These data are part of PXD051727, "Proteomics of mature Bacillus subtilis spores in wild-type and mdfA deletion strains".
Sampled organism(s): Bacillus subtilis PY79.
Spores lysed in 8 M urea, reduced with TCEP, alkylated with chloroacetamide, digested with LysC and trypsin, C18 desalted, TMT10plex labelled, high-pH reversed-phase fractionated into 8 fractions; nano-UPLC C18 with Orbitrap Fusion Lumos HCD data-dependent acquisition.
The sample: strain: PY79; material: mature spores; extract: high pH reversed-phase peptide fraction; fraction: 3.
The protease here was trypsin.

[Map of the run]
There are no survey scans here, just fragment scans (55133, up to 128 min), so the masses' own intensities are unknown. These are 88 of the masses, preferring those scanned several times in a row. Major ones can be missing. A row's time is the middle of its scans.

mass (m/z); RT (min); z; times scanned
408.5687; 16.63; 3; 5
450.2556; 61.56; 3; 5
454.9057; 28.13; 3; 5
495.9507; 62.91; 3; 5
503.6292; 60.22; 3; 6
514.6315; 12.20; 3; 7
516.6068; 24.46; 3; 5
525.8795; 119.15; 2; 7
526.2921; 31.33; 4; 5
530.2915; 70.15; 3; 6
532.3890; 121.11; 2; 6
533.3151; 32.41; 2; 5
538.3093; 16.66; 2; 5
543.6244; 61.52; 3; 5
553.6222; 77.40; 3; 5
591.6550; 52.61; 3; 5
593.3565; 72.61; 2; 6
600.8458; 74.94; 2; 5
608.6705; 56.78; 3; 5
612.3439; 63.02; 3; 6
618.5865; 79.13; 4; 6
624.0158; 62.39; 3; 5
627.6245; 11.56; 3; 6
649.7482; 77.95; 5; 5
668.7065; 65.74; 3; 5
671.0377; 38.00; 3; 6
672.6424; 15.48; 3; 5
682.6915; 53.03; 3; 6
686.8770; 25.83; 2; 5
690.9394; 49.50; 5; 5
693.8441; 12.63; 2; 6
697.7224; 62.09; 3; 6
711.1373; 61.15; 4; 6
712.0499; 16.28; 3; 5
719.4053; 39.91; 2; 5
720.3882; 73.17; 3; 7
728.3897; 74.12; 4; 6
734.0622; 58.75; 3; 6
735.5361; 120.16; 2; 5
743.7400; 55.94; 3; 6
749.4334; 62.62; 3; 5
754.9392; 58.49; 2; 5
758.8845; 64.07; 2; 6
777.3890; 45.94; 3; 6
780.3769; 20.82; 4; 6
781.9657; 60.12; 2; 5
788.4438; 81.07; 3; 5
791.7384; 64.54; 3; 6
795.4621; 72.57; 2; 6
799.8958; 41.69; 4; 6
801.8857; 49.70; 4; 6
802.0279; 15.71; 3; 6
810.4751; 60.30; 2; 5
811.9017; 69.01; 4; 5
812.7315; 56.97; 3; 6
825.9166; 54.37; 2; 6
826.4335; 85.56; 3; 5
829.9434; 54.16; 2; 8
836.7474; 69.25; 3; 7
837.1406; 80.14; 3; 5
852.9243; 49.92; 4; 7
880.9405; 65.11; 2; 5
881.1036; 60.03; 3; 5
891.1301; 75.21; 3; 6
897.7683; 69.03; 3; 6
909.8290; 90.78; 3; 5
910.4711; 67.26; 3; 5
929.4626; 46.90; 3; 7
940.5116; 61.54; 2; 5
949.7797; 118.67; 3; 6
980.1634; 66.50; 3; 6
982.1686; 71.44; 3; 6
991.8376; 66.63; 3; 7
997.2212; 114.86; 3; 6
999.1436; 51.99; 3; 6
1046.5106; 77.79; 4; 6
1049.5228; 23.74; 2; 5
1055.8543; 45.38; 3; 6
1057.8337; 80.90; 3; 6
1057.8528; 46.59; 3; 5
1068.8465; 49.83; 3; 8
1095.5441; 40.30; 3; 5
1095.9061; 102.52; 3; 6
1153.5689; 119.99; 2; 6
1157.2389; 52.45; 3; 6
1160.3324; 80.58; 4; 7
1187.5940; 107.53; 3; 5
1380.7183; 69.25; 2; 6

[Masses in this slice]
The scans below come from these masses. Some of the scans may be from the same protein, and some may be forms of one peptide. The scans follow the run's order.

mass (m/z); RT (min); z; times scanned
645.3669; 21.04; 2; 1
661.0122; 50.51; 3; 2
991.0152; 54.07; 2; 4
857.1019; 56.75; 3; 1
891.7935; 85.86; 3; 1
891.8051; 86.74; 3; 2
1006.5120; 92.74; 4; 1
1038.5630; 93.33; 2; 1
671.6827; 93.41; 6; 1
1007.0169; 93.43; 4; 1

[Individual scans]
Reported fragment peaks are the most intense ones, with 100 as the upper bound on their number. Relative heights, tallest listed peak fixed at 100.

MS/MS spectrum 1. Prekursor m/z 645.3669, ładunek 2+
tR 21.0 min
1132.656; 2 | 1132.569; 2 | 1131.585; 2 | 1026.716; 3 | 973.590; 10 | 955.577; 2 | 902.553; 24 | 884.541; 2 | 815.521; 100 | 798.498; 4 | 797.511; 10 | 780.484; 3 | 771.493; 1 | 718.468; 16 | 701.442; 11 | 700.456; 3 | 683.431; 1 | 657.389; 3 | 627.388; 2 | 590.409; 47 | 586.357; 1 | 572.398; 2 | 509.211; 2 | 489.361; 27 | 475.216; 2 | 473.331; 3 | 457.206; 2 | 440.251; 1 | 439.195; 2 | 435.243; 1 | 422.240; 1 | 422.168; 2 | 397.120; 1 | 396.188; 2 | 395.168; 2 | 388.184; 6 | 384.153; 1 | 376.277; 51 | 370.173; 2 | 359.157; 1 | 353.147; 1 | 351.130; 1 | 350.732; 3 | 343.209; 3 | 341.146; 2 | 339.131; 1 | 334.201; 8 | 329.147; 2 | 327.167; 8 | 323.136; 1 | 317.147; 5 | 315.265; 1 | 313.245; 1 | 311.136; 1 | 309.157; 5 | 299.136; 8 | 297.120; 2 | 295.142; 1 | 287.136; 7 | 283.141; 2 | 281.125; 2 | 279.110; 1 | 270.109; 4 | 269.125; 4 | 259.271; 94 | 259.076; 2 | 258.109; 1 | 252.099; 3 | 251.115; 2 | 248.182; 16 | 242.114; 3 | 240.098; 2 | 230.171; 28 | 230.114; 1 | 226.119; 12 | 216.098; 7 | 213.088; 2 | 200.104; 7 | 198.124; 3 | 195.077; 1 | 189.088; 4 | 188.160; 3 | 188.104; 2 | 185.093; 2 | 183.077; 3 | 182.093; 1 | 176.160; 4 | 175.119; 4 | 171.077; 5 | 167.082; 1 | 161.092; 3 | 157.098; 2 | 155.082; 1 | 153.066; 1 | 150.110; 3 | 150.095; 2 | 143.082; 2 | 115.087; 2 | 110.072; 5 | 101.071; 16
Fragment ions:
  376.277 y1
  489.361 y2
  590.409 y3
  718.468 y4
  815.521 y5
  902.553 y6
  973.590 y7
  189.088 b2
  317.147 b3
  388.184 b4
  475.216 b5
  572.398 y3-18
  700.456 y4-18
  701.442 y4-17
  797.511 y5-18
  798.498 y5-17
  884.541 y6-18
  955.577 y7-18
  171.077 b2-18
  299.136 b3-18
  370.173 b4-18
  457.206 b5-18
  161.092 a2
  157.098 int SP-28
  167.082 int SP-18
  185.093 int SP
  188.104 int SQ-28
  198.124 int PQ-28
  200.104 int QA
  216.098 int SQ
  226.119 int PQ
  230.114 int QT
  269.125 int SQA-18
  287.136 int SQA
  309.157 int PQT-18
  327.167 int PQT
  440.251 int PQTI
  101.071 imm. Q
  230.171 cleaved tag
Top hit: TSQASPQTIK[TMT6plex]
ID confidence: 0.99

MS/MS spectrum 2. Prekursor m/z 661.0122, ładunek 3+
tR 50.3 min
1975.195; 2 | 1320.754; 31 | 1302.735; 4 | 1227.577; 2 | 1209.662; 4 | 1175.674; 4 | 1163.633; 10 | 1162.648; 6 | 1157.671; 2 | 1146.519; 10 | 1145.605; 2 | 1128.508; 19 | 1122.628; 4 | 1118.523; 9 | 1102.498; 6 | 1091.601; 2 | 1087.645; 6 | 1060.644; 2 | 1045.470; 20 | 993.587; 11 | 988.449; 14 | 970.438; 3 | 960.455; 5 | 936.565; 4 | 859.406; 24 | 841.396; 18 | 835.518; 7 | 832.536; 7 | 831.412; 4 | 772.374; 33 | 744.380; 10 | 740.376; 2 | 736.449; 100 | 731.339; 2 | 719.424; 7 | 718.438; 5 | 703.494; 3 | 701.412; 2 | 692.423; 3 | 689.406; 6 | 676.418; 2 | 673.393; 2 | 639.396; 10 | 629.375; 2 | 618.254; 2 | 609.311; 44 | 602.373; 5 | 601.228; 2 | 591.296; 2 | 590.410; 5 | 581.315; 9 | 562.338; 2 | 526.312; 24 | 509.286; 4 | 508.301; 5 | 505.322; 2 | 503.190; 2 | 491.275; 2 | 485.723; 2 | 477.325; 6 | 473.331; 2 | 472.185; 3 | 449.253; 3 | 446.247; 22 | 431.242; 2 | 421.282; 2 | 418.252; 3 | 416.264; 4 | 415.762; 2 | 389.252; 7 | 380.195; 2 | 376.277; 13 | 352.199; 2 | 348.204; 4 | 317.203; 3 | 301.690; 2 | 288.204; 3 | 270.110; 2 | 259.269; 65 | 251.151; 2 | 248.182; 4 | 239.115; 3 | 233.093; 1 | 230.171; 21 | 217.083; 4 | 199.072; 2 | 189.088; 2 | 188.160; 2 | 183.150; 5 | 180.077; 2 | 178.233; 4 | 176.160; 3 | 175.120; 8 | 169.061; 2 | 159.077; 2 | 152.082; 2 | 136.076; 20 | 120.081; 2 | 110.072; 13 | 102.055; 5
Fragment ions:
  175.120 y1
  288.204 y2
  389.252 y3
  526.312 y4
  639.396 y5
  736.449 y6
  835.518 y7
  936.565 y8
  993.587 y9
  1122.628 y10
  1209.662 y11
  317.203 b1
  446.247 b2
  609.311 b3
  772.374 b4
  859.406 b5
  988.449 b6
  1045.470 b7
  1146.519 b8
  508.301 y4-18
  509.286 y4-17
  718.438 y6-18
  719.424 y6-17
  591.296 b3-18
  841.396 b5-18
  970.438 b6-18
  1128.508 b8-18
  1227.577 b9-18
  418.252 a2
  581.315 a3
  744.380 a4
  831.412 a5
  960.455 a6
  1118.523 a8
  159.077 int GT
  189.088 int SE-28
  199.072 int SE-18
  217.083 int SE
  239.115 int HT
  251.151 int LH
  348.204 int PLH
  352.199 int LHT
  449.253 int PLHT
  562.338 int PLHTL
  102.055 imm. E
  110.072 imm. H
  136.076 imm. Y
  230.171 cleaved tag
Top hit: [TMT6plex]-SEYYSEGTVPLHTLR
ID confidence: 0.99

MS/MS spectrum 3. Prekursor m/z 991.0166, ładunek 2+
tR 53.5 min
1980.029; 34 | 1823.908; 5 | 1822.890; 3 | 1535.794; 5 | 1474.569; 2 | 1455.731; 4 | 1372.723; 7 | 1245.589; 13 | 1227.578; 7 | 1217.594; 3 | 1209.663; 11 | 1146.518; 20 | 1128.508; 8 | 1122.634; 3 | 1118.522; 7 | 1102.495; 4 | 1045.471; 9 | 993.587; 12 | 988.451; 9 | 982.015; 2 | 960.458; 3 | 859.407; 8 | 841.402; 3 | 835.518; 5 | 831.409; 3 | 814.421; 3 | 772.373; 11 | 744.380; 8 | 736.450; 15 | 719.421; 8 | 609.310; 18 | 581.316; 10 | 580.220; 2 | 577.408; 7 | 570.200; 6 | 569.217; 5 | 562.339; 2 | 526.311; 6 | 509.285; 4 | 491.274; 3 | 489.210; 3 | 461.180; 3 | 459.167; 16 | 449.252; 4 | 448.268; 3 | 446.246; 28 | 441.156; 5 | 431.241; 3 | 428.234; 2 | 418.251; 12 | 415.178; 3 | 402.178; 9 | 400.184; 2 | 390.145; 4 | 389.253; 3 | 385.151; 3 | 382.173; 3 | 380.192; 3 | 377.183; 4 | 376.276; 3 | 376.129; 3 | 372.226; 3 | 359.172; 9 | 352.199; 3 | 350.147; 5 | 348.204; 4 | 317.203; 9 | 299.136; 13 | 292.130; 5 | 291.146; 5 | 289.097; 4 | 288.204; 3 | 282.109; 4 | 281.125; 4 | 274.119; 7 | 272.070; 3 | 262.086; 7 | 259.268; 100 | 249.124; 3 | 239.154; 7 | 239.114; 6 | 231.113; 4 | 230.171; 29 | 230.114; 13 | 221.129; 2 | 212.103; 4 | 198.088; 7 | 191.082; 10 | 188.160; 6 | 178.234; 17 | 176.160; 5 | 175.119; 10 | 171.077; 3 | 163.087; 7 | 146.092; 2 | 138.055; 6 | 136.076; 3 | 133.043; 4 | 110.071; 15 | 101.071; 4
Same neutral mass as scan 2, in a different charge state, but 3 min later. Recurring here: scan 2's y2, y3, y4, y6, y7, y9, y10 and y11.
Fragment ions:
  175.119 y1
  288.204 y2
  389.253 y3
  526.311 y4
  736.450 y6
  835.518 y7
  993.587 y9
  1122.634 y10
  1209.663 y11
  1372.723 y12
  1535.794 y13
  317.203 b1
  446.246 b2
  609.310 b3
  772.373 b4
  859.407 b5
  988.451 b6
  1045.471 b7
  1146.518 b8
  1245.589 b9
  1455.731 b11
  372.226 y3-17
  509.285 y4-17
  719.421 y6-17
  428.234 b2-18
  841.402 b5-18
  1128.508 b8-18
  1227.578 b9-18
  418.251 a2
  581.316 a3
  744.380 a4
  831.409 a5
  960.458 a6
  1118.522 a8
  1217.594 a9
  982.015 precursor-18^2+
  348.204 int PLH
  352.199 int LHT
  449.252 int PLHT
  562.339 int PLHTL
  110.071 imm. H
  136.076 imm. Y
  230.171 cleaved tag
Top hit: [TMT6plex]-SEYYSEGTVPLHTLR
ID confidence: 0.99

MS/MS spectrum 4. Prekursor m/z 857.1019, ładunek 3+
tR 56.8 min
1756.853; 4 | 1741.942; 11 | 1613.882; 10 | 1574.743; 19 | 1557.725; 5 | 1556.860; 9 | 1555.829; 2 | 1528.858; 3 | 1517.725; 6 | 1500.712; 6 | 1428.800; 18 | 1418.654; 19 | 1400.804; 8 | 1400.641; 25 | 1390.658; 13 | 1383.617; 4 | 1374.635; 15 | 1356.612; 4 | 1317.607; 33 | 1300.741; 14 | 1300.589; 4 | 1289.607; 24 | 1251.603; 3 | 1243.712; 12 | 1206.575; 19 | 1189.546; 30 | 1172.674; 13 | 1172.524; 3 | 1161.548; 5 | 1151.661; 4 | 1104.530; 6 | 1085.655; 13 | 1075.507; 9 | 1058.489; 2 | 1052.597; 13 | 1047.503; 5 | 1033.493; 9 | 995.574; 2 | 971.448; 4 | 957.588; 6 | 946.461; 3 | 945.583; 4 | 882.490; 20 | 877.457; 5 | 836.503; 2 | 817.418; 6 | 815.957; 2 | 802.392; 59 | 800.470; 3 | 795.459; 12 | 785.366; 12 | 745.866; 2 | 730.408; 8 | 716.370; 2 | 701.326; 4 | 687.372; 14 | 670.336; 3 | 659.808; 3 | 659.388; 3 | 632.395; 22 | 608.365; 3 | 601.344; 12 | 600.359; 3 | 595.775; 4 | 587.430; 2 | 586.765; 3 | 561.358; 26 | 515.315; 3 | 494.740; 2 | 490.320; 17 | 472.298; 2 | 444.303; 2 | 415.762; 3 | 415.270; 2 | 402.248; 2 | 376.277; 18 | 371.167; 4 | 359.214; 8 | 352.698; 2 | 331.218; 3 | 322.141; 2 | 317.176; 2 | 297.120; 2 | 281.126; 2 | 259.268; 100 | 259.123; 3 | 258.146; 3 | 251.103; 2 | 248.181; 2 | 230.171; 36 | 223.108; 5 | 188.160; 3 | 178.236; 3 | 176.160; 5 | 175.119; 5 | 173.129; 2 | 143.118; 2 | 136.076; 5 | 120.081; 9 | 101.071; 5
Fragment ions:
  376.277 y1
  490.320 y2
  561.358 y3
  632.395 y4
  795.459 y5
  882.490 y6
  995.574 y7
  1052.597 y8
  1151.661 y9
  359.214 b1
  515.315 b2
  802.392 b5
  494.740 b6^2+
  1075.507 b7
  1189.546 b8
  1317.607 b9
  1418.654 b10
  1517.725 b11
  1574.743 b12
  670.336 b4-17
  785.366 b5-17
  971.448 b6-17
  1172.524 b8-17
  586.765 b8-17^2+
  1300.589 b9-17
  1400.641 b10-18
  1557.725 b12-17
  1756.853 b14-18
  331.218 a1
  1047.503 a7
  1161.548 a8
  1289.607 a9
  1390.658 a10
  223.108 int SY-28
  251.103 int SY
  258.146 int TVG
  322.141 int SYA
  101.071 imm. Q
  136.076 imm. Y
  230.171 cleaved tag
Top hit: [TMT6plex]-ERGDDWSNQTVGISYAANK[TMT6plex]
ID confidence: 0.90
Likely co-fragmented peptide: [TMT6plex]-K[TMT6plex]QNQQSAGQQGQFGTEFASETDAQQVR, charge 4, m/z 857.44; its peaks: y1 175.119, y3 402.248, y5 601.344, y6 716.370, y7 817.418, y8 946.461, b4 957.588, y9 1033.493, b5 1085.655, y10 1104.530, b7 1243.712, y11 1251.603, b8 1300.741, b9 1428.800, b10 1556.860, b11 1613.882, b12 1741.942

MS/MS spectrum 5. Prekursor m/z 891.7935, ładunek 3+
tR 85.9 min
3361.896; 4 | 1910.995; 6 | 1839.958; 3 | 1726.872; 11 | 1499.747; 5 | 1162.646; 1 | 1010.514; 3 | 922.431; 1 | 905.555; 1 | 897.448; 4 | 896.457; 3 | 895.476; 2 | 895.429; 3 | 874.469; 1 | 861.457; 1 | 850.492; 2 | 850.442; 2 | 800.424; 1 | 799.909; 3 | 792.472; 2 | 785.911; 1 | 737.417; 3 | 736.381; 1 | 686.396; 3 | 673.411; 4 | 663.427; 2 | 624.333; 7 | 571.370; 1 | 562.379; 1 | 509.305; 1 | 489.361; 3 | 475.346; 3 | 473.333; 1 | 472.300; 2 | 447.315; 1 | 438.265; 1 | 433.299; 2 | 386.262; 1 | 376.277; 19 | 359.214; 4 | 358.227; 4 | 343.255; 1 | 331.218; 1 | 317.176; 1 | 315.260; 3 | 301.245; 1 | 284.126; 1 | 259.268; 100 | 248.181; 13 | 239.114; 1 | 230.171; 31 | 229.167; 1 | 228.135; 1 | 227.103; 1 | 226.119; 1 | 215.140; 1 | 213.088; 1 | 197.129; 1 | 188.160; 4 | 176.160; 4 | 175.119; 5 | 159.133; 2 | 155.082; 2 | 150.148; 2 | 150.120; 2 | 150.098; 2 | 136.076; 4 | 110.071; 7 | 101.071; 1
Fragment ions:
  376.277 y1
  475.346 y2
  562.379 y3
  663.427 y4
  792.472 y5
  905.555 y6
  1162.646 y8
  438.265 b2
  509.305 b3
  624.333 b4
  737.417 b5
  897.448 b6
  101.071 imm. Q
  110.071 imm. H
  230.171 cleaved tag
Top hit: [TMT6plex]-HAADLC[Carbamidomethyl]IN[Deamidated]GN[Deamidated]TIQEIETSVK[TMT6plex]
ID confidence: 0.70
Alternative assignments: [TMT6plex]-HAADLC[Carbamidomethyl]IN[Deamidated]GNTIQEIETSVK[TMT6plex] as its M+1 isotope (confidence 0.15)
The extra dalton could be deamidation or an isotope peak.

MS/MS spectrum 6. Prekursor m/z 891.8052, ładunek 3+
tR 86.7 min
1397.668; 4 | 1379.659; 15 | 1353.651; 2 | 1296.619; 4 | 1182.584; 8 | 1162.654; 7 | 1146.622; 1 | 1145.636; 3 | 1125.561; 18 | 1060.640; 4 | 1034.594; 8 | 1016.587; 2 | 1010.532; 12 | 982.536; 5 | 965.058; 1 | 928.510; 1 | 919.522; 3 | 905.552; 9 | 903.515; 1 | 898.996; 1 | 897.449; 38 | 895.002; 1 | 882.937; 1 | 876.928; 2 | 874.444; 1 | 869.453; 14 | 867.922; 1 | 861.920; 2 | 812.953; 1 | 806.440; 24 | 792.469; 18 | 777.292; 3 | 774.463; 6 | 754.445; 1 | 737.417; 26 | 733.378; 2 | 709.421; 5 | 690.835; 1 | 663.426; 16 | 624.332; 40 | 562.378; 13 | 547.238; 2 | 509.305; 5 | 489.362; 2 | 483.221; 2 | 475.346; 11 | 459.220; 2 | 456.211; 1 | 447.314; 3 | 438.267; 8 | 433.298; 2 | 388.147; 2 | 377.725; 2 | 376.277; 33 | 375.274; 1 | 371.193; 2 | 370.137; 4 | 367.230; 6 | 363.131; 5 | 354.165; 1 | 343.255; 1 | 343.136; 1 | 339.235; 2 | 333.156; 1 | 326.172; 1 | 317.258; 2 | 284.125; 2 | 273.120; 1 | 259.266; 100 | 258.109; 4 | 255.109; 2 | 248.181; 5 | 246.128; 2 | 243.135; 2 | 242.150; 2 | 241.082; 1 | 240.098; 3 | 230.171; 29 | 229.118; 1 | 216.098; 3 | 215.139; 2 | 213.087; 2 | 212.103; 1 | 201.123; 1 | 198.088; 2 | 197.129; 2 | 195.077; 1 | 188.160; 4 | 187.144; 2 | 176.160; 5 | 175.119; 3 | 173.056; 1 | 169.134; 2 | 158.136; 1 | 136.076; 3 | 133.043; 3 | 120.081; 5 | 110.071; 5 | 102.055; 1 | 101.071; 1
Fragment ions:
  376.277 y1
  475.346 y2
  562.378 y3
  663.426 y4
  792.469 y5
  905.552 y6
  1034.594 y7
  1162.654 y8
  367.230 b1
  438.267 b2
  509.305 b3
  624.332 b4
  737.417 b5
  897.449 b6
  1010.532 b7
  1125.561 b8
  1182.584 b9
  1296.619 b10
  1397.668 b11
  774.463 y5-18
  1016.587 y7-18
  1145.636 y8-17
  1379.659 b11-18
  339.235 a1
  709.421 a5
  869.453 a6
  982.536 a7
  173.056 int N[Deamidated]G
  187.144 int TI-28
  197.129 int TI-18
  198.088 int NT-18
  201.123 int DL-28
  215.139 int TI
  216.098 int NT
  229.118 int DL
  240.098 int QE-18
  242.150 int IQ
  243.135 int EI
  255.109 int GNT-18
  258.109 int QE
  273.120 int GNT
  371.193 int IQE
  388.147 int N[Deamidated]GNT
  101.071 imm. Q
  102.055 imm. E
  110.071 imm. H
  133.043 imm. C(cam)
  230.171 cleaved tag
Top hit: [TMT6plex]-HAADLC[Carbamidomethyl]IN[Deamidated]GNTIQEIETSVK[TMT6plex] as its M+1 isotope
ID confidence: 0.90

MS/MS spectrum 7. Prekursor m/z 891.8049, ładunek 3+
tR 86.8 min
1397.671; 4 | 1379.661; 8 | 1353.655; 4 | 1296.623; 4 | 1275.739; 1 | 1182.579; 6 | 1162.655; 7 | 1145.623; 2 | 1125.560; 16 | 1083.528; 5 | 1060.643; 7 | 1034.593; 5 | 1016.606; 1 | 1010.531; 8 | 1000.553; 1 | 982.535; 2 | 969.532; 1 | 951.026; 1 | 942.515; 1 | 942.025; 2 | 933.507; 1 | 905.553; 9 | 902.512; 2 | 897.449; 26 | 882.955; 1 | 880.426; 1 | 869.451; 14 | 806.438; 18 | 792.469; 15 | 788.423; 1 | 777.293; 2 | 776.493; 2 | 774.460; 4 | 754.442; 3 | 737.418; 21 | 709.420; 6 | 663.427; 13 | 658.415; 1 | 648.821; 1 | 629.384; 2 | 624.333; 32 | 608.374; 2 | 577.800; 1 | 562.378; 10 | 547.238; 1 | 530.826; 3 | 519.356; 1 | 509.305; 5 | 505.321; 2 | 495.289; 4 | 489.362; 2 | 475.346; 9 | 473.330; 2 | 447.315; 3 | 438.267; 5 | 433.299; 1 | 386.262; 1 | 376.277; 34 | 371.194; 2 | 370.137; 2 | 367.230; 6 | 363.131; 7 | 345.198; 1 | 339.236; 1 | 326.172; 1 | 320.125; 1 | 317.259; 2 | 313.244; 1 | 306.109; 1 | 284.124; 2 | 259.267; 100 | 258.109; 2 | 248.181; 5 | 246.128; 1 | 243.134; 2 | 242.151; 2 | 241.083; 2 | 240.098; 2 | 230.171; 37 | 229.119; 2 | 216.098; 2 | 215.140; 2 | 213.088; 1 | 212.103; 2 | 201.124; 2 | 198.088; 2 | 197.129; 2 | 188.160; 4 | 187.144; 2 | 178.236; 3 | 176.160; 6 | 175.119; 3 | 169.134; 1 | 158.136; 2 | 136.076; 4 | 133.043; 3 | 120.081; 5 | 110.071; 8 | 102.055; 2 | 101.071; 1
Fragment ions:
  376.277 y1
  475.346 y2
  562.378 y3
  663.427 y4
  792.469 y5
  905.553 y6
  1034.593 y7
  1162.655 y8
  1275.739 y9
  367.230 b1
  438.267 b2
  509.305 b3
  624.333 b4
  737.418 b5
  897.449 b6
  1010.531 b7
  1125.560 b8
  1182.579 b9
  1296.623 b10
  648.821 b10^2+
  1397.671 b11
  774.460 y5-18
  1145.623 y8-17
  1379.661 b11-18
  339.236 a1
  709.420 a5
  869.451 a6
  982.535 a7
  187.144 int TI-28
  197.129 int TI-18
  198.088 int NT-18
  201.124 int DL-28
  215.140 int TI
  216.098 int NT
  229.119 int DL
  240.098 int QE-18
  242.151 int IQ
  243.134 int EI
  258.109 int QE
  371.194 int IQE
  101.071 imm. Q
  102.055 imm. E
  110.071 imm. H
  133.043 imm. C(cam)
  230.171 cleaved tag
Top hit: [TMT6plex]-HAADLC[Carbamidomethyl]IN[Deamidated]GNTIQEIETSVK[TMT6plex] as its M+1 isotope
ID confidence: 0.90

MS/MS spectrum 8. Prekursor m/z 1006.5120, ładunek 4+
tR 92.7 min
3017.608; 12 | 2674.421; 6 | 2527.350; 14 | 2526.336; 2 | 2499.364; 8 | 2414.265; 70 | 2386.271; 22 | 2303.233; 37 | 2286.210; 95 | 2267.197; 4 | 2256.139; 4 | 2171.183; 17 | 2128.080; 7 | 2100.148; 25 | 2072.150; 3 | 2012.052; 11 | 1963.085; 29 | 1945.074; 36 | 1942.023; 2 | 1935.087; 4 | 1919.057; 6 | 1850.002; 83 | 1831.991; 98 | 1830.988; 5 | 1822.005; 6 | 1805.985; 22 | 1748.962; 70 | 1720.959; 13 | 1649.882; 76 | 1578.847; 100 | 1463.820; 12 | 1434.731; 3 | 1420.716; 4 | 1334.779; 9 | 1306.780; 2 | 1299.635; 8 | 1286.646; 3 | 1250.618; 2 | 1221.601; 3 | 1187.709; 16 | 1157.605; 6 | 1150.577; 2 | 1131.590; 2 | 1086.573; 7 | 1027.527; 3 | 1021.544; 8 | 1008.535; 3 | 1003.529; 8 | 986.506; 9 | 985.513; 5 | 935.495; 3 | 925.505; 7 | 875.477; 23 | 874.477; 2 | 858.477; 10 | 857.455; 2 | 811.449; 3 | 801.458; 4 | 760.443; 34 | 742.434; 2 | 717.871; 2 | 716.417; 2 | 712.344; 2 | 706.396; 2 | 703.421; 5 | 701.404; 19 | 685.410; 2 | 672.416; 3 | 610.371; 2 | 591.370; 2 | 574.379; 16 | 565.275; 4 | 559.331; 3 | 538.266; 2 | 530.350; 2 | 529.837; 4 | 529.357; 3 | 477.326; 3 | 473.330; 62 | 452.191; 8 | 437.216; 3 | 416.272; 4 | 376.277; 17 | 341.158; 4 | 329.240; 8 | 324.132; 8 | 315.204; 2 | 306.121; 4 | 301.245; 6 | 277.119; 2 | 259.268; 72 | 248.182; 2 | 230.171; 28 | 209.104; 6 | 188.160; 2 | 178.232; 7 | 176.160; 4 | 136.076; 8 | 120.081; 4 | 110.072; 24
Fragment ions:
  376.277 y1
  473.330 y2
  574.379 y3
  703.421 y4
  760.443 y5
  329.240 b1
  416.272 b2
  529.357 b3
  701.404 b5
  529.837 b6^2+
  1187.709 b7
  1334.779 b8
  1463.820 b9
  1578.847 b10
  1649.882 b11
  1748.962 b12
  1850.002 b13
  925.505 b13^2+
  1963.085 b14
  2100.148 b15
  2171.183 b16
  2286.210 b17
  2414.265 b18
  2527.350 b19
  2674.421 b20
  1150.577 b27^3+
  685.410 y4-18
  742.434 y5-18
  857.455 y6-17
  985.513 y7-17
  1831.991 b13-18
  1945.074 b14-18
  301.245 a1
  1306.780 a8
  1720.959 a12
  1822.005 a13
  1935.087 a14
  2072.150 a15
  2386.271 a18
  2499.364 a19
  2012.052 precursor^2+
  209.104 int HA
  277.119 int EF
  324.132 int HAD
  437.216 int IHAD
  452.191 int HADQ
  110.072 imm. H
  120.081 imm. F
  230.171 cleaved tag
Top hit: [TMT6plex]-VSLGDK[TMT6plex]EFEDAVTIHADQIFEAM[Oxidation]QNGETPK[TMT6plex]
ID confidence: 0.90

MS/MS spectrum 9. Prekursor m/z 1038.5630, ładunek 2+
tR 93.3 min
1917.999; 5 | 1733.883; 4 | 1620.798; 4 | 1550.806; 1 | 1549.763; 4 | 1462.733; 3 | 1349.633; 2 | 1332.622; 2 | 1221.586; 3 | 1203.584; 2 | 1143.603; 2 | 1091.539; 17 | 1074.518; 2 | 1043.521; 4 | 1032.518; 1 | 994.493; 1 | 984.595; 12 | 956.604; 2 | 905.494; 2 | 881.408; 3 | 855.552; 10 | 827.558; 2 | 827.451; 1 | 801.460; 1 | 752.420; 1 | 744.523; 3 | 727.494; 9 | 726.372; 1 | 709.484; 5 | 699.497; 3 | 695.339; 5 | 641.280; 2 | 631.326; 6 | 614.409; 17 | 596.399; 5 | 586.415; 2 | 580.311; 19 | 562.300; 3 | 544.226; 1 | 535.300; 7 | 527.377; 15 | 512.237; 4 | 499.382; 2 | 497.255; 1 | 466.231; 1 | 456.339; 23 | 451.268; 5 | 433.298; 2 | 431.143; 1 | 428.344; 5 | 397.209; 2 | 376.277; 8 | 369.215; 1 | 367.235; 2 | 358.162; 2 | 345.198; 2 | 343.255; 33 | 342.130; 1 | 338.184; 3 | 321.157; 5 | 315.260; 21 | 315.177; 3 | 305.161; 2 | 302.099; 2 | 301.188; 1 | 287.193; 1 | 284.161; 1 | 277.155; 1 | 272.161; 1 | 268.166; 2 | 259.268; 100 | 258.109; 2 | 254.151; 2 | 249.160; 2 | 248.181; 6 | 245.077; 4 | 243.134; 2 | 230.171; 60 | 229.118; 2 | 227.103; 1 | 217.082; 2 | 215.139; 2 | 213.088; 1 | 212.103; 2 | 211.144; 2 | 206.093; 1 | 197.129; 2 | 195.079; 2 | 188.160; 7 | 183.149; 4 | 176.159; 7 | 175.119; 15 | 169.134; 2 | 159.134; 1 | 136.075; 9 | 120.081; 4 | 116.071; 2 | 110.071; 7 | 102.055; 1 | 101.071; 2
Fragment ions:
  175.119 y1
  338.184 y2
  451.268 y3
  580.311 y4
  695.339 y5
  881.408 y7
  994.493 y8
  1091.539 y9
  343.255 b1
  456.339 b2
  527.377 b3
  614.409 b4
  727.494 b5
  855.552 b6
  984.595 b7
  321.157 y2-17
  562.300 y4-18
  1074.518 y9-17
  596.399 b4-18
  709.484 b5-18
  315.260 a1
  428.344 a2
  499.382 a3
  586.415 a4
  699.497 a5
  827.558 a6
  956.604 a7
  183.149 int PI-28
  211.144 int PI
  215.139 int EL-28
  217.082 int ED-28
  227.103 int EP
  243.134 int EL
  245.077 int ED
  249.160 int LY-28
  254.151 int LAS-18
  258.109 int QE
  268.166 int PIG
  272.161 int LAS
  277.155 int LY
  302.099 int GED
  358.162 int DEL
  397.209 int EPIG
  431.143 int GEDE
  512.237 int PIGED
  641.280 int PIGEDE
  101.071 imm. Q
  102.055 imm. E
  136.075 imm. Y
  230.171 cleaved tag
Top hit: [TMT6plex]-LLASLQEPIGEDELYR as its M+1 isotope
ID confidence: 0.25

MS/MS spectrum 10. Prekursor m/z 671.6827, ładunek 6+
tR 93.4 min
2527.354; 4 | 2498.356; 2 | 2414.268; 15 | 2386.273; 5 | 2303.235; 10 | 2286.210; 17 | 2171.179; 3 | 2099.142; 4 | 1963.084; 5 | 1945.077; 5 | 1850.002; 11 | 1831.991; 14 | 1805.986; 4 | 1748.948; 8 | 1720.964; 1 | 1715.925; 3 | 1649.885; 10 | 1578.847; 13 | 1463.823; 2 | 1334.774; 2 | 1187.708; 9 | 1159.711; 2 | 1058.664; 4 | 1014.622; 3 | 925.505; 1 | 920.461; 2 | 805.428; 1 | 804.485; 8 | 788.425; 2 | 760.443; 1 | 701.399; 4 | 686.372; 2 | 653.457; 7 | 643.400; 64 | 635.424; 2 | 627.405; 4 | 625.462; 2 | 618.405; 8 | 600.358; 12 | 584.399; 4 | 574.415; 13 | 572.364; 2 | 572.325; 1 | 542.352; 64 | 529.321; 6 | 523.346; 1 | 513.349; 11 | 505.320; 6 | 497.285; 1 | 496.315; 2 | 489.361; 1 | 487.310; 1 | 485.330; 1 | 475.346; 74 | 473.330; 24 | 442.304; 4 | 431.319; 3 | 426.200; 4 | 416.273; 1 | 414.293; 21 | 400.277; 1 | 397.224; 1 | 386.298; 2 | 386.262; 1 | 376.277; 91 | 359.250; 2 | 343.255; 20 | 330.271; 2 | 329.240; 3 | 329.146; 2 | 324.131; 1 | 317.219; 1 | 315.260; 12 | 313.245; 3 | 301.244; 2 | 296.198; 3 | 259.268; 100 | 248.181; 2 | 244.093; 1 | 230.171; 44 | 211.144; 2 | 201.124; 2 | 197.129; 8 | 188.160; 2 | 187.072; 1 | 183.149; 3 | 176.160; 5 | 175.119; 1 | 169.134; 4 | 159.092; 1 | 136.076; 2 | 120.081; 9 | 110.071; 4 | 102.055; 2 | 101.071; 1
Fragment ions:
  376.277 y1
  473.330 y2
  760.443 y5
  329.240 b1
  416.273 b2
  701.399 b5
  1058.664 b6
  1187.708 b7
  1334.774 b8
  1463.823 b9
  1578.847 b10
  1649.885 b11
  1748.948 b12
  1850.002 b13
  925.505 b13^2+
  1963.084 b14
  2171.179 b16
  2286.210 b17
  2414.268 b18
  805.428 b18^3+
  2527.354 b19
  359.250 y1-17
  1831.991 b13-18
  1945.077 b14-18
  301.244 a1
  1159.711 a7
  1720.964 a12
  2386.273 a18
  324.131 int HAD
  643.400 int LGDK[TMT6plex]
  101.071 imm. Q
  102.055 imm. E
  110.071 imm. H
  120.081 imm. F
  230.171 cleaved tag
Top hit: [TMT6plex]-VSLGDK[TMT6plex]EFEDAVTIHADQIFEAM[Oxidation]QN[Deamidated]GETPK[TMT6plex] as its M+1 isotope
ID confidence: 0.45
Alternative assignments: [TMT6plex]-VSLGDK[TMT6plex]EFEDAVTIHADQIFEAM[Oxidation]QNGETPK[TMT6plex] as its M+2 isotope (confidence 0.40)
The extra dalton could be deamidation or an isotope peak.

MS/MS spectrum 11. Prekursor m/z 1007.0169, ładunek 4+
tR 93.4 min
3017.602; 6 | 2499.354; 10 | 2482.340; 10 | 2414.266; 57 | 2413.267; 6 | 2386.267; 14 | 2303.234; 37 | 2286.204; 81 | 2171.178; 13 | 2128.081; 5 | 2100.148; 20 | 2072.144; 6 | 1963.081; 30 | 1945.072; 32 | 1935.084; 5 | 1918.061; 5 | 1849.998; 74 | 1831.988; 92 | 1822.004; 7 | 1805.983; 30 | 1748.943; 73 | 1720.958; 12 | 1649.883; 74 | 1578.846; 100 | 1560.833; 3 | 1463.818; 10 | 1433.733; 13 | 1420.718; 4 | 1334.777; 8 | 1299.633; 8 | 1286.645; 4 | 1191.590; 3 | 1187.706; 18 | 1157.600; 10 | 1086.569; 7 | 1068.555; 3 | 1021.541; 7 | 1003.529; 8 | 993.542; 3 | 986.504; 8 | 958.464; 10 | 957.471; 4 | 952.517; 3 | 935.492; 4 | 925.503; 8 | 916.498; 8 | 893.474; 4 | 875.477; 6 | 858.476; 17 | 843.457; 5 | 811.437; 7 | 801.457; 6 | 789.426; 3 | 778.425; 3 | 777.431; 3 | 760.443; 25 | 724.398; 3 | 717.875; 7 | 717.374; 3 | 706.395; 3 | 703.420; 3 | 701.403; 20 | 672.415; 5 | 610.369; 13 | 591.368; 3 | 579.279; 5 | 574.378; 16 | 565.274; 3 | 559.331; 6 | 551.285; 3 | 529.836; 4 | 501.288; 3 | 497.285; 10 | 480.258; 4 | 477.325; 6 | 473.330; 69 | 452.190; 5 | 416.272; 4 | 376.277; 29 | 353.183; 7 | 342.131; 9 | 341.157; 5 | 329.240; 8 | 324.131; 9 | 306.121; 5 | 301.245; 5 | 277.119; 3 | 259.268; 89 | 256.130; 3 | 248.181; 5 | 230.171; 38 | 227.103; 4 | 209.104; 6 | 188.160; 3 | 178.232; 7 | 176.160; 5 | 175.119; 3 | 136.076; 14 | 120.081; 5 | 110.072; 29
Fragment ions:
  376.277 y1
  473.330 y2
  574.378 y3
  703.420 y4
  760.443 y5
  875.477 y6
  1003.529 y7
  329.240 b1
  416.272 b2
  701.403 b5
  529.836 b6^2+
  1187.706 b7
  1334.777 b8
  1463.818 b9
  1578.846 b10
  1649.883 b11
  1748.943 b12
  1849.998 b13
  925.503 b13^2+
  1963.081 b14
  2100.148 b15
  2171.178 b16
  724.398 b16^3+
  2286.204 b17
  2414.266 b18
  986.504 y7-17
  1086.569 y8-64
  1157.600 y9-64
  1286.645 y10-64
  1560.833 b10-18
  1831.988 b13-18
  916.498 b13-18^2+
  1945.072 b14-18
  301.245 a1
  1720.958 a12
  1822.004 a13
  1935.084 a14
  2072.144 a15
  2386.267 a18
  209.104 int HA
  277.119 int EF
  324.131 int HAD
  452.190 int HADQ
  110.072 imm. H
  120.081 imm. F
  230.171 cleaved tag
Top hit: [TMT6plex]-VSLGDK[TMT6plex]EFEDAVTIHADQIFEAM[Oxidation]QN[Deamidated]GETPK[TMT6plex] as its M+1 isotope
ID confidence: 0.85

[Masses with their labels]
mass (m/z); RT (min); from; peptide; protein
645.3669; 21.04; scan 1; TSQASPQTIK[TMT6plex]; yitS
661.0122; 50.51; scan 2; [TMT6plex]-SEYYSEGTVPLHTLR; rpsC
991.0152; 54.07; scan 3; [TMT6plex]-SEYYSEGTVPLHTLR; rpsC
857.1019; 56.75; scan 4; [TMT6plex]-ERGDDWSNQTVGISYAANK[TMT6plex]; yitS
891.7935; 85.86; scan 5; [TMT6plex]-HAADLC[Carbamidomethyl]IN[Deamidated]GN[Deamidated]TIQEIETSVK[TMT6plex] (uncertain); yitS
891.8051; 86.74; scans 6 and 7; [TMT6plex]-HAADLC[Carbamidomethyl]IN[Deamidated]GNTIQEIETSVK[TMT6plex] as its M+1 isotope; yitS
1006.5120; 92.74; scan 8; [TMT6plex]-VSLGDK[TMT6plex]EFEDAVTIHADQIFEAM[Oxidation]QNGETPK[TMT6plex]; yitS
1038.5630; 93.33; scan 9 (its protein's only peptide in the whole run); [TMT6plex]-LLASLQEPIGEDELYR as its M+1 isotope (only a guess); prmC, if the peptide is right (rests on one peptide)
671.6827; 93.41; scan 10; [TMT6plex]-VSLGDK[TMT6plex]EFEDAVTIHADQIFEAM[Oxidation]QN[Deamidated]GETPK[TMT6plex] as its M+1 isotope (uncertain); yitS
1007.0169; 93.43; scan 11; [TMT6plex]-VSLGDK[TMT6plex]EFEDAVTIHADQIFEAM[Oxidation]QN[Deamidated]GETPK[TMT6plex] as its M+1 isotope; yitS

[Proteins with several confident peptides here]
- Scans 1, 4, 5, 6, 7, 8, 10 and 11: 4 peptides of DegV domain-containing protein YitS (yitS, P70945). These scans cover residues 30-69, 132-151 and 221-239 of its 283 residues.